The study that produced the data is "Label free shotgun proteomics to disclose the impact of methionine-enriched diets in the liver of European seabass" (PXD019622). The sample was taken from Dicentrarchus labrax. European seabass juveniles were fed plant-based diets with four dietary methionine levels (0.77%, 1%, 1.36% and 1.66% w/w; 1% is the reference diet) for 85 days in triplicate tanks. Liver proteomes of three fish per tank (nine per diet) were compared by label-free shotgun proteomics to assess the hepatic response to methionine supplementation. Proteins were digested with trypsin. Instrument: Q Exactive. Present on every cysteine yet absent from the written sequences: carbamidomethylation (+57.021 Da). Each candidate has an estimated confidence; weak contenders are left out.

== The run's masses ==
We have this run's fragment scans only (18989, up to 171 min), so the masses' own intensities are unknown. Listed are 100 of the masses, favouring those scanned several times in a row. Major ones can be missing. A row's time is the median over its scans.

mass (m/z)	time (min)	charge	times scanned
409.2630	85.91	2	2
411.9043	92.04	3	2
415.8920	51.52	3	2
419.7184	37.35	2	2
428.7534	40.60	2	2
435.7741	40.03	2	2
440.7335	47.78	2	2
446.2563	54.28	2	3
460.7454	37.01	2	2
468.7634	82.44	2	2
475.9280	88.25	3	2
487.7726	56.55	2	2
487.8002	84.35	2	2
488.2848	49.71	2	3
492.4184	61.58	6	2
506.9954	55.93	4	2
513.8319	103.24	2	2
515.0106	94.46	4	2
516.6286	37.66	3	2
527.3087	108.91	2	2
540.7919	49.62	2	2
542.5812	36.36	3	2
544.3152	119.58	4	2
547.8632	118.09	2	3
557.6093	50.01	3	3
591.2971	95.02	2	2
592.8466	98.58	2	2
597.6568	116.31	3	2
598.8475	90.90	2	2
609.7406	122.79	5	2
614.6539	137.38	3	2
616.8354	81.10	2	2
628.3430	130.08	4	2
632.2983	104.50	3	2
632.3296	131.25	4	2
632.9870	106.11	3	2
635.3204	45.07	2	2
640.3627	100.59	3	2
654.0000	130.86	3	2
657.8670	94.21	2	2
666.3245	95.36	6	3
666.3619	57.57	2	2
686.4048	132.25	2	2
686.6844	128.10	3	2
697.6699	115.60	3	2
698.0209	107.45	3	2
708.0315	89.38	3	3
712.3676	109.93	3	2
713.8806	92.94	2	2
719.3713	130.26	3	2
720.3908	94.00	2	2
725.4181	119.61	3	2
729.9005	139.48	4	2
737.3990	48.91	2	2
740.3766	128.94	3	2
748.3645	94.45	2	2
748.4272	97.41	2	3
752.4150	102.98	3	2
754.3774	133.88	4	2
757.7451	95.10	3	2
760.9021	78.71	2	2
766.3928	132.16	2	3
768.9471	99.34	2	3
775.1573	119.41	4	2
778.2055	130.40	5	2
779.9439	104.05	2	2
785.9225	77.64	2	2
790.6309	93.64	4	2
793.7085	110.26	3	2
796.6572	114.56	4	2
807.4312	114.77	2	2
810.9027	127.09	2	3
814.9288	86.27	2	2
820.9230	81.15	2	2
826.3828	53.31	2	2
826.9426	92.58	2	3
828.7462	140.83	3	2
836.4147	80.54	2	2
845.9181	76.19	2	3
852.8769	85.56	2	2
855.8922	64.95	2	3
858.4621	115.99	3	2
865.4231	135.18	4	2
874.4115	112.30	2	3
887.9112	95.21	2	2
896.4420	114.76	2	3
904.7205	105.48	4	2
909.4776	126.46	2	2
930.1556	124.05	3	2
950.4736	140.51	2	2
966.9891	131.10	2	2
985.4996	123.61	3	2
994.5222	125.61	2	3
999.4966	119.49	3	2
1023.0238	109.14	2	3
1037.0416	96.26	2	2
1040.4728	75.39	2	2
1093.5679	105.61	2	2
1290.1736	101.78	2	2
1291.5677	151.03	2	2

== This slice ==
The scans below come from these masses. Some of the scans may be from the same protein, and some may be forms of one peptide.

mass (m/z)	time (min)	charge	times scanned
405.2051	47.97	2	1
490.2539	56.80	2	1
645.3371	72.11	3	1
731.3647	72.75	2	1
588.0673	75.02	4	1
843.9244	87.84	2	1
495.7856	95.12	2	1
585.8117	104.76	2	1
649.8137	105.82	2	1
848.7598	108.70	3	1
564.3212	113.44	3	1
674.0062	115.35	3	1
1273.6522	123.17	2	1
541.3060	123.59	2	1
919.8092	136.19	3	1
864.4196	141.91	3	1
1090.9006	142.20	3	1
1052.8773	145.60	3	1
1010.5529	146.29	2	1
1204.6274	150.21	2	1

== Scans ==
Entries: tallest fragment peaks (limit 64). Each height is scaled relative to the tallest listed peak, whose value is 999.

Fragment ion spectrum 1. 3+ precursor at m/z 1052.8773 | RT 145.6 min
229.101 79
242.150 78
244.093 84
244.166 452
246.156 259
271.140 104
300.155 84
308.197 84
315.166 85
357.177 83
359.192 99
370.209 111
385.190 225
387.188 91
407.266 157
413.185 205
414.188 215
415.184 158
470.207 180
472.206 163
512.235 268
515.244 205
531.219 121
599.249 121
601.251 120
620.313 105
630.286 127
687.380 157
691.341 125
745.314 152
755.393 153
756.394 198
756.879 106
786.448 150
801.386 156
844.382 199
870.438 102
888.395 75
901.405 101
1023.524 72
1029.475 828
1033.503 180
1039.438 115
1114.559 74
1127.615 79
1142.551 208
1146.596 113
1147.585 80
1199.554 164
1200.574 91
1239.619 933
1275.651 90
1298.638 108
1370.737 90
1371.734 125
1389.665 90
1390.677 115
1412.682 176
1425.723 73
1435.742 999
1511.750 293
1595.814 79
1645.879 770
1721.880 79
Rank 1: YTHEVDVGQIGVNVPIPVPLPMFSFTGSR, probability 0.99
Source protein: a variant or close relative of Methylmalonate-semialdehyde/malonate-semialdehyde dehydrogenase [acylating], mitochondrial (A0A8C4EXU7)
Peak assignments: 229.101 int PM, 242.150 int QI, 271.140 int GVN, 308.197 int PIP, 370.209 int GVNV, 407.266 int VPIP, 531.219 b4, 620.313 y11(2+), 630.286 b5, 745.314 b6, 801.386 y7, 844.382 b7, 901.405 b8, 1114.559 a10, 1142.551 b10, 1239.619 y11, 1298.638 b12, 1412.682 b13, 1435.742 y13, 1511.750 b14, 1645.879 y15, 1721.880 b16

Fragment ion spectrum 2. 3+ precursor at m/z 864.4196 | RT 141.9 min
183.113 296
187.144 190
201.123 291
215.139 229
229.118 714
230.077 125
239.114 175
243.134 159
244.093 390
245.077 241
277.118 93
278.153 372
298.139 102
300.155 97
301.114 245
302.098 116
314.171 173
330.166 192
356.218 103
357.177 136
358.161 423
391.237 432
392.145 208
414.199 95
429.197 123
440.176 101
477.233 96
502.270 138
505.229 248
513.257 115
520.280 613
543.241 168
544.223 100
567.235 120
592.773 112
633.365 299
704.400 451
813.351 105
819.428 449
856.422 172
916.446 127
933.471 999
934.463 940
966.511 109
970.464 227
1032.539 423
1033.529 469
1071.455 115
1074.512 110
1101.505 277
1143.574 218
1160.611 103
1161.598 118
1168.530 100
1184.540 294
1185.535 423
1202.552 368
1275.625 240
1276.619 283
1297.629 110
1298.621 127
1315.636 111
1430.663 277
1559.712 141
Rank 1: LDEFITHNMTLDQVNDAIELMK at M+1, probability 0.65 or LDEFITHNMTLDQ[+0.9840]VNDAIELMK, probability 0.20
Either deamidation, or the instrument picked a heavier isotope.
Source protein: Enoyl reductase (ER) domain-containing protein (A0A8P4G658)
Peak assignments for the first candidate: 187.144 int IT-CO, 201.123 a2, 215.139 int IT, 229.118 b2, 230.077 int ND, 239.114 int TH, 243.134 int IE, 244.093 int DQ, 245.077 int DE, 277.118 int EF, 278.153 y2, 300.155 int DAI, 301.114 int NDA, 314.171 int AIE, 330.166 a3, 356.218 int IEL, 357.177 int LDQ, 358.161 b3, 391.237 y3, 392.145 int DEF, 414.199 int NDAI, 429.197 int DAIE, 477.233 a4, 502.270 y4-H2O, 505.229 b4, 520.280 y4, 592.773 b10-H2O(2+), 633.365 y5, 704.400 y6, 819.428 y7, 856.422 b7, 916.446 y8-NH3, 933.471 y8, 970.464 b8, 1032.539 y9, 1101.505 b9, 1143.574 y10-NH3, 1184.540 b10-H2O, 1185.535 b10-NH3, 1202.552 b10, 1275.625 y11, 1276.619 y11 13C, 1297.629 b11-H2O, 1298.621 b11-NH3, 1315.636 b11, 1430.663 b12

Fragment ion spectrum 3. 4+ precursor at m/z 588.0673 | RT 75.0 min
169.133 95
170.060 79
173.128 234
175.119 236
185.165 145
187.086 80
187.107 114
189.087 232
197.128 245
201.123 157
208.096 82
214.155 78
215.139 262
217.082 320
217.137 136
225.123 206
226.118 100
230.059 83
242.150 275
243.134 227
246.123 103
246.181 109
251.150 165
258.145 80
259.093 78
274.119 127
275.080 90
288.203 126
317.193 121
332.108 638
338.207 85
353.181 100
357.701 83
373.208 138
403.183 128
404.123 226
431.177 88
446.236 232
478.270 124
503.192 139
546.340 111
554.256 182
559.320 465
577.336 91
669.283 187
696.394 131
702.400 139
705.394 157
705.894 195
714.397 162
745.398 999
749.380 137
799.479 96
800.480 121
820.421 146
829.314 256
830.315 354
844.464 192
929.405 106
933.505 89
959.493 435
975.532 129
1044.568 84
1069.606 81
Rank 1: LQQLEEAQPDKELIHVTMVK, probability 0.90
Source protein: Plectin b (plecb, A0A8C4DZ82)
Peak assignments: 214.155 a2, 225.123 b2-NH3, 242.150 b2, 246.181 y2, 353.181 b3-NH3, 357.701 y6(2+), 478.270 y4, 577.336 y5, 705.394 y12(2+), 705.894 y12(2+) 13C, 714.397 y6, 1069.606 y9

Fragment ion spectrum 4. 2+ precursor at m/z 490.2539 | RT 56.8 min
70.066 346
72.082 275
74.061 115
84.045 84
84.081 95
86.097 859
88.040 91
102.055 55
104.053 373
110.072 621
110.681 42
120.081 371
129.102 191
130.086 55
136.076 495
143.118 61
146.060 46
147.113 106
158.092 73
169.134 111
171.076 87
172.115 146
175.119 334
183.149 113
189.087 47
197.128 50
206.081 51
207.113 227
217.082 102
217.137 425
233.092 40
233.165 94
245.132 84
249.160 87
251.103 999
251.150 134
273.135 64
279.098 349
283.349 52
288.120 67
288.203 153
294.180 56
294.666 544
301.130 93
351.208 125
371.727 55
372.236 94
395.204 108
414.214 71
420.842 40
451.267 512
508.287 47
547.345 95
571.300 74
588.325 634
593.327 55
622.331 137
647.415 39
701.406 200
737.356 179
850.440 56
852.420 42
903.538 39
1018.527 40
Rank 1: DYLHYIR, probability 0.99
Source protein: Small ribosomal subunit protein uS17 (A0A8P4GBA0)
Peak assignments: 86.097 imm L/I, 88.040 a1, 110.072 imm H, 136.076 imm Y, 158.092 y1-NH3, 175.119 y1, 251.103 a2, 251.150 int LH, 273.135 int HY-CO, 279.098 b2, 288.203 y2, 294.666 y4(2+), 301.130 int HY, 351.208 y5(2+), 414.214 int YLH, 451.267 y3, 571.300 y4-NH3, 588.325 y4, 701.406 y5

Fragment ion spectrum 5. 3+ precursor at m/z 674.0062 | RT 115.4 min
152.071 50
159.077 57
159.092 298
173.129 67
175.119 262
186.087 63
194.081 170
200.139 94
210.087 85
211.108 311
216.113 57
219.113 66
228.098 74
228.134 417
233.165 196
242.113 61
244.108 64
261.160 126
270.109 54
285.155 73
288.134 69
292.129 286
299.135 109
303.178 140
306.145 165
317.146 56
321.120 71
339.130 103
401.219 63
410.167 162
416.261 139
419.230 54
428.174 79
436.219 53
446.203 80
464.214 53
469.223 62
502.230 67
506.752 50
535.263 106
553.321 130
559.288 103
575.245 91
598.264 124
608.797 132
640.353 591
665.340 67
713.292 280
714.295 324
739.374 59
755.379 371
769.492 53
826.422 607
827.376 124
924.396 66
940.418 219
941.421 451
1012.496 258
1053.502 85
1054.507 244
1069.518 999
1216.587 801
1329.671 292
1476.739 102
Rank 1: unassigned
A peptide near this m/z would explain some peaks: SGFLNIDEYMR [z=2] - 175.119 y1, 292.129 b3, 469.223 y3, 598.264 y4, 713.292 y5, 940.418 y7, 1053.502 y8

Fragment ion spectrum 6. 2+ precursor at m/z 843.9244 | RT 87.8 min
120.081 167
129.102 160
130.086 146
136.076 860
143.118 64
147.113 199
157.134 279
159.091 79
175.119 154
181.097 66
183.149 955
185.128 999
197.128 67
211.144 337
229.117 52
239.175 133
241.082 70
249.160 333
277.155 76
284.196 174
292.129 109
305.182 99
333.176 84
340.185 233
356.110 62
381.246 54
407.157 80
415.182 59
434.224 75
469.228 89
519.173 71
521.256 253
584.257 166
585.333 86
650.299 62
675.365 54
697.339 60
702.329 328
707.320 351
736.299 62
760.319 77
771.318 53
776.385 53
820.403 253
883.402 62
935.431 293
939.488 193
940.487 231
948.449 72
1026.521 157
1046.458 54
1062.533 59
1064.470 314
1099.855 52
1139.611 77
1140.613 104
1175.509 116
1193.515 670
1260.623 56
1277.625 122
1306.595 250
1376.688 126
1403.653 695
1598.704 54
Rank 1: unassigned

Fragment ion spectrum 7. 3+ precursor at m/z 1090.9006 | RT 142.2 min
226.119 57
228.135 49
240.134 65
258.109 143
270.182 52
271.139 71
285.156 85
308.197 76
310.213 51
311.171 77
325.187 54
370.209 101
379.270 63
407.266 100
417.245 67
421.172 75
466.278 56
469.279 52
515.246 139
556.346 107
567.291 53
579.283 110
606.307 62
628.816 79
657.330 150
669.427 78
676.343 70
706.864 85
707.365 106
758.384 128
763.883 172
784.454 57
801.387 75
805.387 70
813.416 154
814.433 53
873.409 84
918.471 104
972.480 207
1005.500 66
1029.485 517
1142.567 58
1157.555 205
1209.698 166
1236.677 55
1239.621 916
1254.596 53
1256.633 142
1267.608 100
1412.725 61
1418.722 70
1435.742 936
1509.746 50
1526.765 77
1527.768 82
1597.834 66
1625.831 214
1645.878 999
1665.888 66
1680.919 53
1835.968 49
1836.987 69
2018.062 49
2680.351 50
Rank 1: KYTHEVDVGQVGVNVPIPVPLPMFSFTGSR, probability 0.99
Source protein: Methylmalonate-semialdehyde/malonate-semialdehyde dehydrogenase [acylating], mitochondrial (A0A8C4EXU7)
Peak assignments: 228.135 int QV, 271.139 int GVN, 285.156 int VGQ, 308.197 int PIP, 310.213 int VPI, 311.171 int NVP, 370.209 int VGVN, 407.266 int VPIP, 567.291 y5, 579.283 b10(2+), 628.816 b11(2+), 657.330 b12(2+), 706.864 b13(2+), 707.365 b13(2+) 13C, 758.384 b6, 763.883 b14(2+), 801.387 y7, 813.416 b15(2+), 814.433 y15-H2O(2+), 873.409 b7, 972.480 b8, 1142.567 y10, 1157.555 b10, 1239.621 y11, 1256.633 b11, 1412.725 b13, 1418.722 y13-NH3, 1435.742 y13, 1509.746 b14-NH3, 1526.765 b14, 1527.768 b14 13C, 1597.834 a15, 1625.831 b15, 1645.878 y15, 1835.968 b17
Probably mixed in: DAAYLAELETLDNGKPYAVSYTVDLPNVVK [z=3] - 258.109 b3, 421.172 b4, 556.346 y5, 669.427 y6, 784.454 y7

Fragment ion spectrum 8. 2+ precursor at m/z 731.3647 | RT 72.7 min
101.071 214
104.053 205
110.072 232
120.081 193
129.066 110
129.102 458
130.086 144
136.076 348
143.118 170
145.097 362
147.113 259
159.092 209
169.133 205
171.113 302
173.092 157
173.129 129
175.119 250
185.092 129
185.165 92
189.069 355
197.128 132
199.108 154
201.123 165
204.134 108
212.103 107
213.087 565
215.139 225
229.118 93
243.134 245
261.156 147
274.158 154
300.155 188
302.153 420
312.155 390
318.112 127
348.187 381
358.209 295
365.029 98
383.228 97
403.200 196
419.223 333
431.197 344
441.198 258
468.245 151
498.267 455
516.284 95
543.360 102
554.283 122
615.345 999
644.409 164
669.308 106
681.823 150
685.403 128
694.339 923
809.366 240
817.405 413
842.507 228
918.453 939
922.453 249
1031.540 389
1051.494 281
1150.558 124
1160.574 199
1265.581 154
Rank 1: MGIEITSDPVASGGK, probability 0.99
Source protein: RNA helicase (mov10a, A0A8C4NWM2)
Peak assignments: 104.053 imm M, 129.102 y1-H2O, 130.086 y1-NH3, 147.113 y1, 189.069 b2, 204.134 y2, 261.156 y3, 274.158 a3, 300.155 int GIE, 302.153 b3, 312.155 int DPV, 348.187 y4, 403.200 a4, 419.223 y5, 431.197 b4, 615.345 y7, 817.405 y9, 918.453 y10, 1031.540 y11, 1160.574 y12

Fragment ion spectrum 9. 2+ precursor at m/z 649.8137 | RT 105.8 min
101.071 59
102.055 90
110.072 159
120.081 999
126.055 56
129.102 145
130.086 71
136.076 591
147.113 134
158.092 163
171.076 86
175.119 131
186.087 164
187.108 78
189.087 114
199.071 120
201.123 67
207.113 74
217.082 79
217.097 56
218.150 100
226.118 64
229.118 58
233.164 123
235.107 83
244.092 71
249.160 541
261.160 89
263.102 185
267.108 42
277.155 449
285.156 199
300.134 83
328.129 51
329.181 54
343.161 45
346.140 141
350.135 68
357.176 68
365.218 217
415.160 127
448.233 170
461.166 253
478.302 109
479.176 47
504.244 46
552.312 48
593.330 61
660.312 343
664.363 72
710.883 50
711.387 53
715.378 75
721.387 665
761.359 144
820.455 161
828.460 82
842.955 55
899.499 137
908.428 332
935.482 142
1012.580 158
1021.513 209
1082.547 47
Rank 1: ESFDVGADIFAK, probability 0.90
Source protein: Chloride intracellular channel protein (clic2, A0A8C4E1F8)
Peak assignments: 102.055 a1, 120.081 imm F, 129.102 y1-H2O, 130.086 y1-NH3, 147.113 y1, 189.087 a2, 199.071 b2-H2O, 201.123 y2-NH3, 217.082 b2, 218.150 y2, 244.092 int GAD, 343.161 int DVGA, 346.140 b3-H2O, 350.135 int SFD, 357.176 int GADI, 365.218 y3, 461.166 b4-H2O, 478.302 y4, 479.176 b4, 593.330 y5, 664.363 y6, 721.387 y7, 820.455 y8, 935.482 y9, 1082.547 y10

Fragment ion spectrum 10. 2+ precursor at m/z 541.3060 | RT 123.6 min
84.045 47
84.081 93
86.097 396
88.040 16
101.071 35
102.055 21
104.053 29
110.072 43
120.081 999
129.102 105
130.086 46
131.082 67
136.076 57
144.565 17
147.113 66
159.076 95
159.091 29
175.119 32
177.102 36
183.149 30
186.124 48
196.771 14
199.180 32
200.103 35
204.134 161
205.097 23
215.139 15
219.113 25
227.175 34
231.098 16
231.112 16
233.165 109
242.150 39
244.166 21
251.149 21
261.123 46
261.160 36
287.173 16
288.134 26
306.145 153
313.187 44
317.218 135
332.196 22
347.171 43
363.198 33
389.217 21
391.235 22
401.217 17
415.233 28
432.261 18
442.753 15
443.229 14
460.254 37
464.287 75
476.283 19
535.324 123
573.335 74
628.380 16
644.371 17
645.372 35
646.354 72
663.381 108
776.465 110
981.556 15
Rank 1: TGFLQAFLGK, probability 0.99
Source protein: Mitochondrial Rho GTPase (rhot1a, A0A8C4IUZ7)
Peak assignments: 84.045 imm Q-NH3, 84.081 imm K-NH3, 86.097 imm L/I, 101.071 imm Q, 120.081 imm F, 129.102 y1-H2O, 130.086 y1-NH3, 131.082 a2, 147.113 y1, 159.076 b2, 177.102 int GF-CO, 186.124 y2-H2O, 200.103 int QA, 204.134 y2, 205.097 int GF, 219.113 int AF, 233.165 int FL-CO, 242.150 int LQ, 261.160 int FL, 288.134 b3-H2O, 306.145 b3, 313.187 int LQA, 317.218 y3, 332.196 y6(2+), 347.171 int QAF, 389.217 int FLQ, 401.217 b4-H2O, 460.254 int FLQA, 464.287 y4, 535.324 y5, 646.354 y6-NH3, 663.381 y6, 776.465 y7

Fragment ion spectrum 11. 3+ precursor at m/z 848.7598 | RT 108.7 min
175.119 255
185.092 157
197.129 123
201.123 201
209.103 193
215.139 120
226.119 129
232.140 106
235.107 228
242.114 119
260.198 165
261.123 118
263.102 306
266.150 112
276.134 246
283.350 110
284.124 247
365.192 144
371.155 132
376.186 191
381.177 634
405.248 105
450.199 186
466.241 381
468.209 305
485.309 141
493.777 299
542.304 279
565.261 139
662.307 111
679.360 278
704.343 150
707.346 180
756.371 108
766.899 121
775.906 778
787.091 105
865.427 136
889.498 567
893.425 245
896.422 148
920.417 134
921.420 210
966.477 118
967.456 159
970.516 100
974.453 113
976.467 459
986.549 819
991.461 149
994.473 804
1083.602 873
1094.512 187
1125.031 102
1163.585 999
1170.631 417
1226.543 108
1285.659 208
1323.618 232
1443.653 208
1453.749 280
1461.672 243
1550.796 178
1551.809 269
Rank 1: HAGVTPSGWTPPADSPPPLPYMIR, probability 0.99
Source protein: Large ribosomal subunit protein mL49 (A0A8P4K0P5)
Peak assignments: 175.119 y1, 185.092 int PS, 201.123 int VT, 209.103 b2, 242.114 int PSG, 261.123 int PY, 266.150 int PPA, 284.124 int PAD, 365.192 b4, 371.155 int PADS, 381.177 int PPAD, 405.248 int PPPL, 466.241 b5, 468.209 int PPADS, 493.777 y8(2+), 542.304 y9(2+), 565.261 int PPADSP, 679.360 y5, 707.346 b8, 766.899 y14-H2O(2+), 775.906 y14(2+), 865.427 a9, 889.498 y7, 893.425 b9, 966.477 a10, 976.467 b10-H2O, 986.549 y8, 994.473 b10, 1083.602 y9, 1170.631 y10, 1285.659 y11, 1443.653 b15-H2O, 1453.749 y13, 1461.672 b15, 1550.796 y14, 1551.809 y14 13C

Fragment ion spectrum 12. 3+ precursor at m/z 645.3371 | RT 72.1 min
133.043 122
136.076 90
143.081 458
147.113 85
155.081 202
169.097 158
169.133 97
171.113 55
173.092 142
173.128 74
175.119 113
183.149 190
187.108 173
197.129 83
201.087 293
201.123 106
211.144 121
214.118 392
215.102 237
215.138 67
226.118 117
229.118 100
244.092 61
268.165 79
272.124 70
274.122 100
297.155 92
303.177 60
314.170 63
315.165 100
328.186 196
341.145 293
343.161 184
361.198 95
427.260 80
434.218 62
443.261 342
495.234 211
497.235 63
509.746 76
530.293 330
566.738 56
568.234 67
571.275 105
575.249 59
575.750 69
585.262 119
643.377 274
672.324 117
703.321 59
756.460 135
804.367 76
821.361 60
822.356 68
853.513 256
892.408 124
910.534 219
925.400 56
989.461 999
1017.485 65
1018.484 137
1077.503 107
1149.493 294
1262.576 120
Rank 1: VNAGDQPGADVGPLISPQAK, probability 0.99
Source protein: Methylmalonate-semialdehyde/malonate-semialdehyde dehydrogenase [acylating], mitochondrial (A0A8C4EXU7)
Peak assignments: 147.113 y1, 201.123 y2-NH3, 214.118 b2, 226.118 int PGA, 244.092 int AGD, 268.165 int GPL, 272.124 int DVG, 297.155 int PQA, 341.145 int DQP, 343.161 int GADV, 427.260 y8(2+), 443.261 y4, 497.235 int PGADVG, 530.293 y5, 568.234 b6-NH3, 585.262 b6, 643.377 y6, 756.460 y7, 853.513 y8, 910.534 y9, 925.400 b10

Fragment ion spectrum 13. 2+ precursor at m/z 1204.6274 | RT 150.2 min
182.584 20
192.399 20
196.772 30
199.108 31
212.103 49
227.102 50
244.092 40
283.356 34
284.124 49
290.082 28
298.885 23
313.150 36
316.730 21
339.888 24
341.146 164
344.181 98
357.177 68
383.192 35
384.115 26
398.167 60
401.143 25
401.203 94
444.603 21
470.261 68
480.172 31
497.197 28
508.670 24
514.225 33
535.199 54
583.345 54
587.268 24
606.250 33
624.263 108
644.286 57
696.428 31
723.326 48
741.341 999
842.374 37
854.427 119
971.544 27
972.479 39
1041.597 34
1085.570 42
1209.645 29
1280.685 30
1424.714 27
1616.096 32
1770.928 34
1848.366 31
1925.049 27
Rank 1: LDQILLN[+0.9840]GNNITMLIPGGEGPEV, probability 0.65 or LDQILLNGN[+0.9840]NITMLIPGGEGPEV, probability 0.15 or LDQILLNGNN[+0.9840]ITMLIPGGEGPEV, probability 0.10
Source protein: U6 snRNA-associated Sm-like protein LSm5 (LSM5, E6ZJF2)
Peak assignments for the first candidate: 199.108 int PE-CO, 212.103 int PGG, 227.102 int PE, 244.092 int DQ, 284.124 int EGP, 341.146 int PGGE, 344.181 y3, 357.177 b3, 383.192 y4-H2O, 398.167 int PGGEG, 401.143 int N[+0.9840]GNN, 401.203 y4, 470.261 b4, 583.345 b5, 587.268 y6, 644.286 y7, 696.428 b6, 723.326 y8-H2O, 741.341 y8, 854.427 y9, 1209.645 b11, 1424.714 b13-NH3

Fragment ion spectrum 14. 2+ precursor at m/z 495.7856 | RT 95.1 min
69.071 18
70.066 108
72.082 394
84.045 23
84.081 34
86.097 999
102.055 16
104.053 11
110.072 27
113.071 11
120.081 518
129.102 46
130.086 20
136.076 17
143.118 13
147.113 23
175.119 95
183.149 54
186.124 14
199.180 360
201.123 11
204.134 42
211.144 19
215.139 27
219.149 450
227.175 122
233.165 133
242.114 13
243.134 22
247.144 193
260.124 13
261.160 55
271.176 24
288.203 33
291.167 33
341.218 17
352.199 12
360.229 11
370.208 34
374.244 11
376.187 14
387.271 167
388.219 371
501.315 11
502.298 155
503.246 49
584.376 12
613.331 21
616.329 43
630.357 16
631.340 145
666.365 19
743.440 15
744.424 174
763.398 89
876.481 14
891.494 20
Rank 1: FIVEQLNK, probability 0.65
Source protein: Intraflagellar transport protein 81 homolog (A0A8C4GMP6), if the peptide is right
Peak assignments: 72.082 imm V, 84.045 imm E-H2O, 84.081 imm K-NH3, 86.097 imm L/I, 102.055 imm E, 120.081 imm F, 129.102 y1-H2O, 130.086 y1-NH3, 147.113 y1, 233.165 a2, 261.160 b2, 360.229 b3, 374.244 y3, 502.298 y4, 613.331 y5-H2O, 631.340 y5

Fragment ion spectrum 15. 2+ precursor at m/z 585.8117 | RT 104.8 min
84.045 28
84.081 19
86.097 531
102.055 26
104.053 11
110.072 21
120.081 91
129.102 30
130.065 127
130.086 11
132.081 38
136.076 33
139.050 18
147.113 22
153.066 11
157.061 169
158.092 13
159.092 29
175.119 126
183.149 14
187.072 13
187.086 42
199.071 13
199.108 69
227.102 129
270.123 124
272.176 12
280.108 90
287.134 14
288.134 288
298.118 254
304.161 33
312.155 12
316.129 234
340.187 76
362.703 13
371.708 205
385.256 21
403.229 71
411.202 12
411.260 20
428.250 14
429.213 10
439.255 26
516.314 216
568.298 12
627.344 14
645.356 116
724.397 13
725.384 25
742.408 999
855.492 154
Rank 1: EWLPELVER, probability 0.99
Source protein: a variant or close relative of Methylmalonate-semialdehyde/malonate-semialdehyde dehydrogenase [acylating], mitochondrial (A0A8C4EXU7)
Peak assignments: 84.045 imm E-H2O, 86.097 imm L/I, 102.055 a1, 158.092 y1-NH3, 159.092 imm W, 175.119 y1, 199.108 int PE-CO, 227.102 int PE, 287.134 y2-NH3, 288.134 a2, 298.118 b2-H2O, 304.161 y2, 316.129 b2, 340.187 int LPE, 362.703 y6-H2O(2+), 371.708 y6(2+), 403.229 y3, 411.202 b3-H2O, 428.250 y7(2+), 429.213 b3, 439.255 int PELV, 516.314 y4, 568.298 int PELVE, 627.344 y5-H2O, 645.356 y5, 724.397 y6-H2O, 725.384 y6-NH3, 742.408 y6, 855.492 y7

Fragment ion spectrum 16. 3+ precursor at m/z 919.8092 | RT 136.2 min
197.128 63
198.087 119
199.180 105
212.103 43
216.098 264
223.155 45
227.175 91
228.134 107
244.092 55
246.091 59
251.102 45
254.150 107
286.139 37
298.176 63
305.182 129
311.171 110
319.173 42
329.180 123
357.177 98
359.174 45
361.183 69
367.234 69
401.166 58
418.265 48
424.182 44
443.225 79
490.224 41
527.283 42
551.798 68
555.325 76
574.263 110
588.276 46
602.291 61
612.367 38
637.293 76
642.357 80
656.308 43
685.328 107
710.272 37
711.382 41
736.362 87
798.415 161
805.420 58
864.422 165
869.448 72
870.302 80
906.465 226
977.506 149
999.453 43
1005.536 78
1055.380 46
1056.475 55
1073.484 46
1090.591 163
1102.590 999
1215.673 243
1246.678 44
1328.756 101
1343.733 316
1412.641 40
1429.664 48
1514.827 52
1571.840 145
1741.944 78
Rank 1: NTLNMVDDLGLGGEILPVTYSHIASK, probability 0.99
Source protein: Protoporphyrinogen oxidase (ppox, A0A8P4FZH9)
Peak assignments: 197.128 int PV, 198.087 b2-H2O, 199.180 int IL-CO, 216.098 b2, 227.175 int IL, 228.134 int LN, 244.092 int GGE, 246.091 int NM, 251.102 int YS, 286.139 int DLG, 298.176 int PVT, 305.182 y3, 311.171 b3-H2O, 329.180 b3, 357.177 int LGGE, 359.174 int LNM, 401.166 int DDLG, 418.265 y4, 443.225 b4, 551.798 y10(2+), 555.325 y5, 574.263 b5, 642.357 y6, 656.308 b6-NH3, 685.328 int PVTYSH, 805.420 y7, 906.465 y8, 999.453 b9-NH3, 1005.536 y9, 1056.475 b10-NH3, 1073.484 b10, 1102.590 y10, 1215.673 y11, 1328.756 y12, 1412.641 b14-NH3, 1429.664 b14, 1514.827 y14, 1571.840 y15, 1741.944 y17

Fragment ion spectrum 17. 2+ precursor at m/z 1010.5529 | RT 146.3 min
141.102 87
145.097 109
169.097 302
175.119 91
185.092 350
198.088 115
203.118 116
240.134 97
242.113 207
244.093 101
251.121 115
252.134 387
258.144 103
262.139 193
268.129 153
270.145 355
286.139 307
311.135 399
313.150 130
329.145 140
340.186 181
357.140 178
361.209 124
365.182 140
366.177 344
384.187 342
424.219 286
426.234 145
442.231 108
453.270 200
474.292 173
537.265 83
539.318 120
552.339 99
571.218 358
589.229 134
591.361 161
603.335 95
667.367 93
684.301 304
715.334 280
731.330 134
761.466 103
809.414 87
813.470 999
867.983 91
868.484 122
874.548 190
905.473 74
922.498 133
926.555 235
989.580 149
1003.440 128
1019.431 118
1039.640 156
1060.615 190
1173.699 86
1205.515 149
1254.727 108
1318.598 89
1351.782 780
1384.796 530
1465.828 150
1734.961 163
Rank 1: [+42.0106]-AATPATNPSQLLPLELVDK, probability 0.99
Source protein: U6 snRNA-associated Sm-like protein LSm5 (LSM5, E6ZJF2)
Peak assignments: 185.092 b2, 252.134 int ATP-H2O, 258.144 a3, 262.139 y2, 268.129 b3-H2O, 270.145 int ATP, 286.139 b3, 313.150 int TNP, 340.186 int PLE, 361.209 y3, 365.182 b4-H2O, 384.187 int PATN, 426.234 int PSQL, 453.270 int LPLE, 474.292 y4, 537.265 b6-H2O, 539.318 int PSQLL, 552.339 int PLELV, 603.335 y5, 667.367 int PLELVD, 813.470 y7, 867.983 y16(2+), 868.484 y16(2+) 13C, 926.555 y8, 1039.640 y9, 1254.727 y11, 1351.782 y12, 1465.828 y13, 1734.961 y16

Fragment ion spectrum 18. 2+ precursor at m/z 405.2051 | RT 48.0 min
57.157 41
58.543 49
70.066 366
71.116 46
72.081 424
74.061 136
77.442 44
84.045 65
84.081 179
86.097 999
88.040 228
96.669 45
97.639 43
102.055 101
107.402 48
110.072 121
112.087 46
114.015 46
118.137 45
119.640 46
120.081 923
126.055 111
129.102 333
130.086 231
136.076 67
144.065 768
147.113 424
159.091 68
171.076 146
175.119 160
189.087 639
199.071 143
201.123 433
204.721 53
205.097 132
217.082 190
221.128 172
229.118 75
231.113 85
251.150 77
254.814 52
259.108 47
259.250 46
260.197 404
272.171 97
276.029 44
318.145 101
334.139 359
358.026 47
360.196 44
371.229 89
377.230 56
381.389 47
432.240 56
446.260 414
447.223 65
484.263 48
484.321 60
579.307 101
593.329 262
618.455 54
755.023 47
Rank 1: DTFGELK, probability 0.95
Source protein: Fumarate hydratase, mitochondrial (fh, A0A8P4K5Y6)
Peak assignments: 74.061 imm T, 84.045 imm E-H2O, 84.081 imm K-NH3, 86.097 imm L/I, 88.040 a1, 102.055 imm E, 120.081 imm F, 129.102 y1-H2O, 130.086 y1-NH3, 147.113 y1, 189.087 a2, 199.071 b2-H2O, 205.097 int FG, 217.082 b2, 260.197 y2, 334.139 int FGE, 371.229 y3-H2O, 446.260 y4, 447.223 int FGEL, 593.329 y5

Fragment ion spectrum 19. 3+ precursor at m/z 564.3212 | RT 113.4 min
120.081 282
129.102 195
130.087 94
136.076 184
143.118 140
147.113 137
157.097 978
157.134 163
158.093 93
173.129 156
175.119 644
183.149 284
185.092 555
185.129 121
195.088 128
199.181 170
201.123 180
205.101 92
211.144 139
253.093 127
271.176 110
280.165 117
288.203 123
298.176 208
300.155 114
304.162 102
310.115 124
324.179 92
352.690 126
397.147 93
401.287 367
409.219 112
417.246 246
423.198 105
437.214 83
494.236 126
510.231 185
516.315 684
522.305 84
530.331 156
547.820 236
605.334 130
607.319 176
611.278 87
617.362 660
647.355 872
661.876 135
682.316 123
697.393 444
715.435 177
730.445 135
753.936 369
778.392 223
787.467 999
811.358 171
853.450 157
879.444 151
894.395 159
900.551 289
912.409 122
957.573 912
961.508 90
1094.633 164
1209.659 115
Rank 1: SPLALDHGLGLSLLER, probability 0.99
Source protein: RNA helicase (mov10a, A0A8C4NWM2)
Peak assignments: 157.097 a2, 157.134 int LA-CO, 158.093 y1-NH3, 173.129 int LS-CO, 175.119 y1, 183.149 int PL-CO, 185.092 b2, 185.129 int LA, 195.088 int HG, 201.123 int LS, 211.144 int PL, 253.093 int DH, 280.165 b3-H2O, 298.176 b3, 300.155 int ALD, 304.162 y2, 310.115 int DHG, 417.246 y3, 423.198 int LDHG, 437.214 int ALDH, 530.331 y4, 547.820 y10(2+), 605.334 y11(2+), 617.362 y5, 647.355 int PLALDH, 661.876 y12(2+), 697.393 y13(2+), 730.445 y6, 753.936 y14(2+), 787.467 y7, 900.551 y8, 957.573 y9, 961.508 b10, 1094.633 y10, 1209.659 y11

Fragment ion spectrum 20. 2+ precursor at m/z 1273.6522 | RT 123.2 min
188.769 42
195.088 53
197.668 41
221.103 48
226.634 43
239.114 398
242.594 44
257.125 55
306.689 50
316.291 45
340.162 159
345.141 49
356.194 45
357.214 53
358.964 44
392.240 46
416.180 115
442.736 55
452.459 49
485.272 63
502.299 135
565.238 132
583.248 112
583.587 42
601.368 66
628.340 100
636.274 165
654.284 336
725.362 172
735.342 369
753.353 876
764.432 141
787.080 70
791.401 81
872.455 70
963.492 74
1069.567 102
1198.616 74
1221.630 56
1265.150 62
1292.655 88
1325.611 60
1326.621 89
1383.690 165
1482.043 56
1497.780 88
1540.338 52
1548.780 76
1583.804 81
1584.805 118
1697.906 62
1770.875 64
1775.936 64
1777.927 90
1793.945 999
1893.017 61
Rank 1: THTQDAVPLSLGQEFSAYVQQVK, probability 0.99
Source protein: Fumarate hydratase, mitochondrial (fh, A0A8P4K5Y6)
Peak assignments: 221.103 b2-H2O, 239.114 b2, 257.125 int QQ, 340.162 b3, 345.141 int TQD, 356.194 int VQQ, 357.214 y3-NH3, 416.180 int TQDA, 485.272 y4-NH3, 502.299 y4, 565.238 b5-H2O, 583.248 b5, 601.368 y5, 636.274 b6-H2O, 654.284 b6, 725.362 a7, 735.342 b7-H2O, 753.353 b7, 764.432 y6, 963.492 b9, 1069.567 y9, 1198.616 y10, 1383.690 y12, 1583.804 y14, 1584.805 y14 13C, 1775.936 y16-H2O, 1793.945 y16, 1893.017 y17

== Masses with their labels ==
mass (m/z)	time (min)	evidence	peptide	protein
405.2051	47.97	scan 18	DTFGELK	Fumarate hydratase, mitochondrial (A0A8P4K5Y6)
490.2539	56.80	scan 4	DYLHYIR	Small ribosomal subunit protein uS17 (A0A8P4GBA0)
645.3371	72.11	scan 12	VNAGDQPGADVGPLISPQAK	Methylmalonate-semialdehyde/malonate-semialdehyde dehydrogenase [acylating], mitochondrial (A0A8C4EXU7)
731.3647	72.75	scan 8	MGIEITSDPVASGGK	mov10a
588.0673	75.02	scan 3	LQQLEEAQPDKELIHVTMVK	plecb
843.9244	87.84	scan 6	unassigned	-
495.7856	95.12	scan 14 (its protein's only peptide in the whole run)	FIVEQLNK (uncertain)	Intraflagellar transport protein 81 homolog (A0A8C4GMP6), if the peptide is right (rests on one peptide)
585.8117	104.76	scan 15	EWLPELVER	a variant or close relative of Methylmalonate-semialdehyde/malonate-semialdehyde dehydrogenase [acylating], mitochondrial (A0A8C4EXU7)
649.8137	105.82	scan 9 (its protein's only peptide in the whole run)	ESFDVGADIFAK	clic2 (rests on one peptide)
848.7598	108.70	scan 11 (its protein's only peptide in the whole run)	HAGVTPSGWTPPADSPPPLPYMIR	Large ribosomal subunit protein mL49 (A0A8P4K0P5) (rests on one peptide)
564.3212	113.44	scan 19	SPLALDHGLGLSLLER	mov10a
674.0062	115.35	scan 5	unassigned	-
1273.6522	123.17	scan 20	THTQDAVPLSLGQEFSAYVQQVK	Fumarate hydratase, mitochondrial (A0A8P4K5Y6)
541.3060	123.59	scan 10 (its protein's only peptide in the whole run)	TGFLQAFLGK	rhot1a (rests on one peptide)
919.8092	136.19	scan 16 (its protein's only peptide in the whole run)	NTLNMVDDLGLGGEILPVTYSHIASK	ppox (rests on one peptide)
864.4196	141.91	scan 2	LDEFITHNMTLDQVNDAIELMK at M+1 (uncertain)	Enoyl reductase (ER) domain-containing protein (A0A8P4G658)
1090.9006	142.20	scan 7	KYTHEVDVGQVGVNVPIPVPLPMFSFTGSR	Methylmalonate-semialdehyde/malonate-semialdehyde dehydrogenase [acylating], mitochondrial (A0A8C4EXU7)
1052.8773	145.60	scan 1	YTHEVDVGQIGVNVPIPVPLPMFSFTGSR	a variant or close relative of Methylmalonate-semialdehyde/malonate-semialdehyde dehydrogenase [acylating], mitochondrial (A0A8C4EXU7)
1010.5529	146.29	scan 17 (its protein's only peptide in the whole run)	[+42.0106]-AATPATNPSQLLPLELVDK	LSM5 (rests on one peptide)
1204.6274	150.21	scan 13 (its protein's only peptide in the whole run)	LDQILLN[+0.9840]GNNITMLIPGGEGPEV (uncertain)	LSM5 (rests on one peptide)

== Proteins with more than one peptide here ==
- Scans 1, 7, 12 and 15: 4 peptides of Methylmalonate-semialdehyde/malonate-semialdehyde dehydrogenase [acylating], mitochondrial (A0A8C4EXU7) or of its close relatives.
- Scans 8 and 19: 2 peptides of RNA helicase (mov10a, A0A8C4NWM2). These scans cover residues 151-165 and 710-725 of its 1014 residues.
- Scans 13 and 17: 2 peptides of U6 snRNA-associated Sm-like protein LSm5 (LSM5, E6ZJF2). These scans cover residues 2-20 and 69-91 of its 91 residues.
- Scans 18 and 20: 2 peptides of Fumarate hydratase, mitochondrial (fh, A0A8P4K5Y6). These scans cover residues 44-50 and 223-245 of its 499 residues.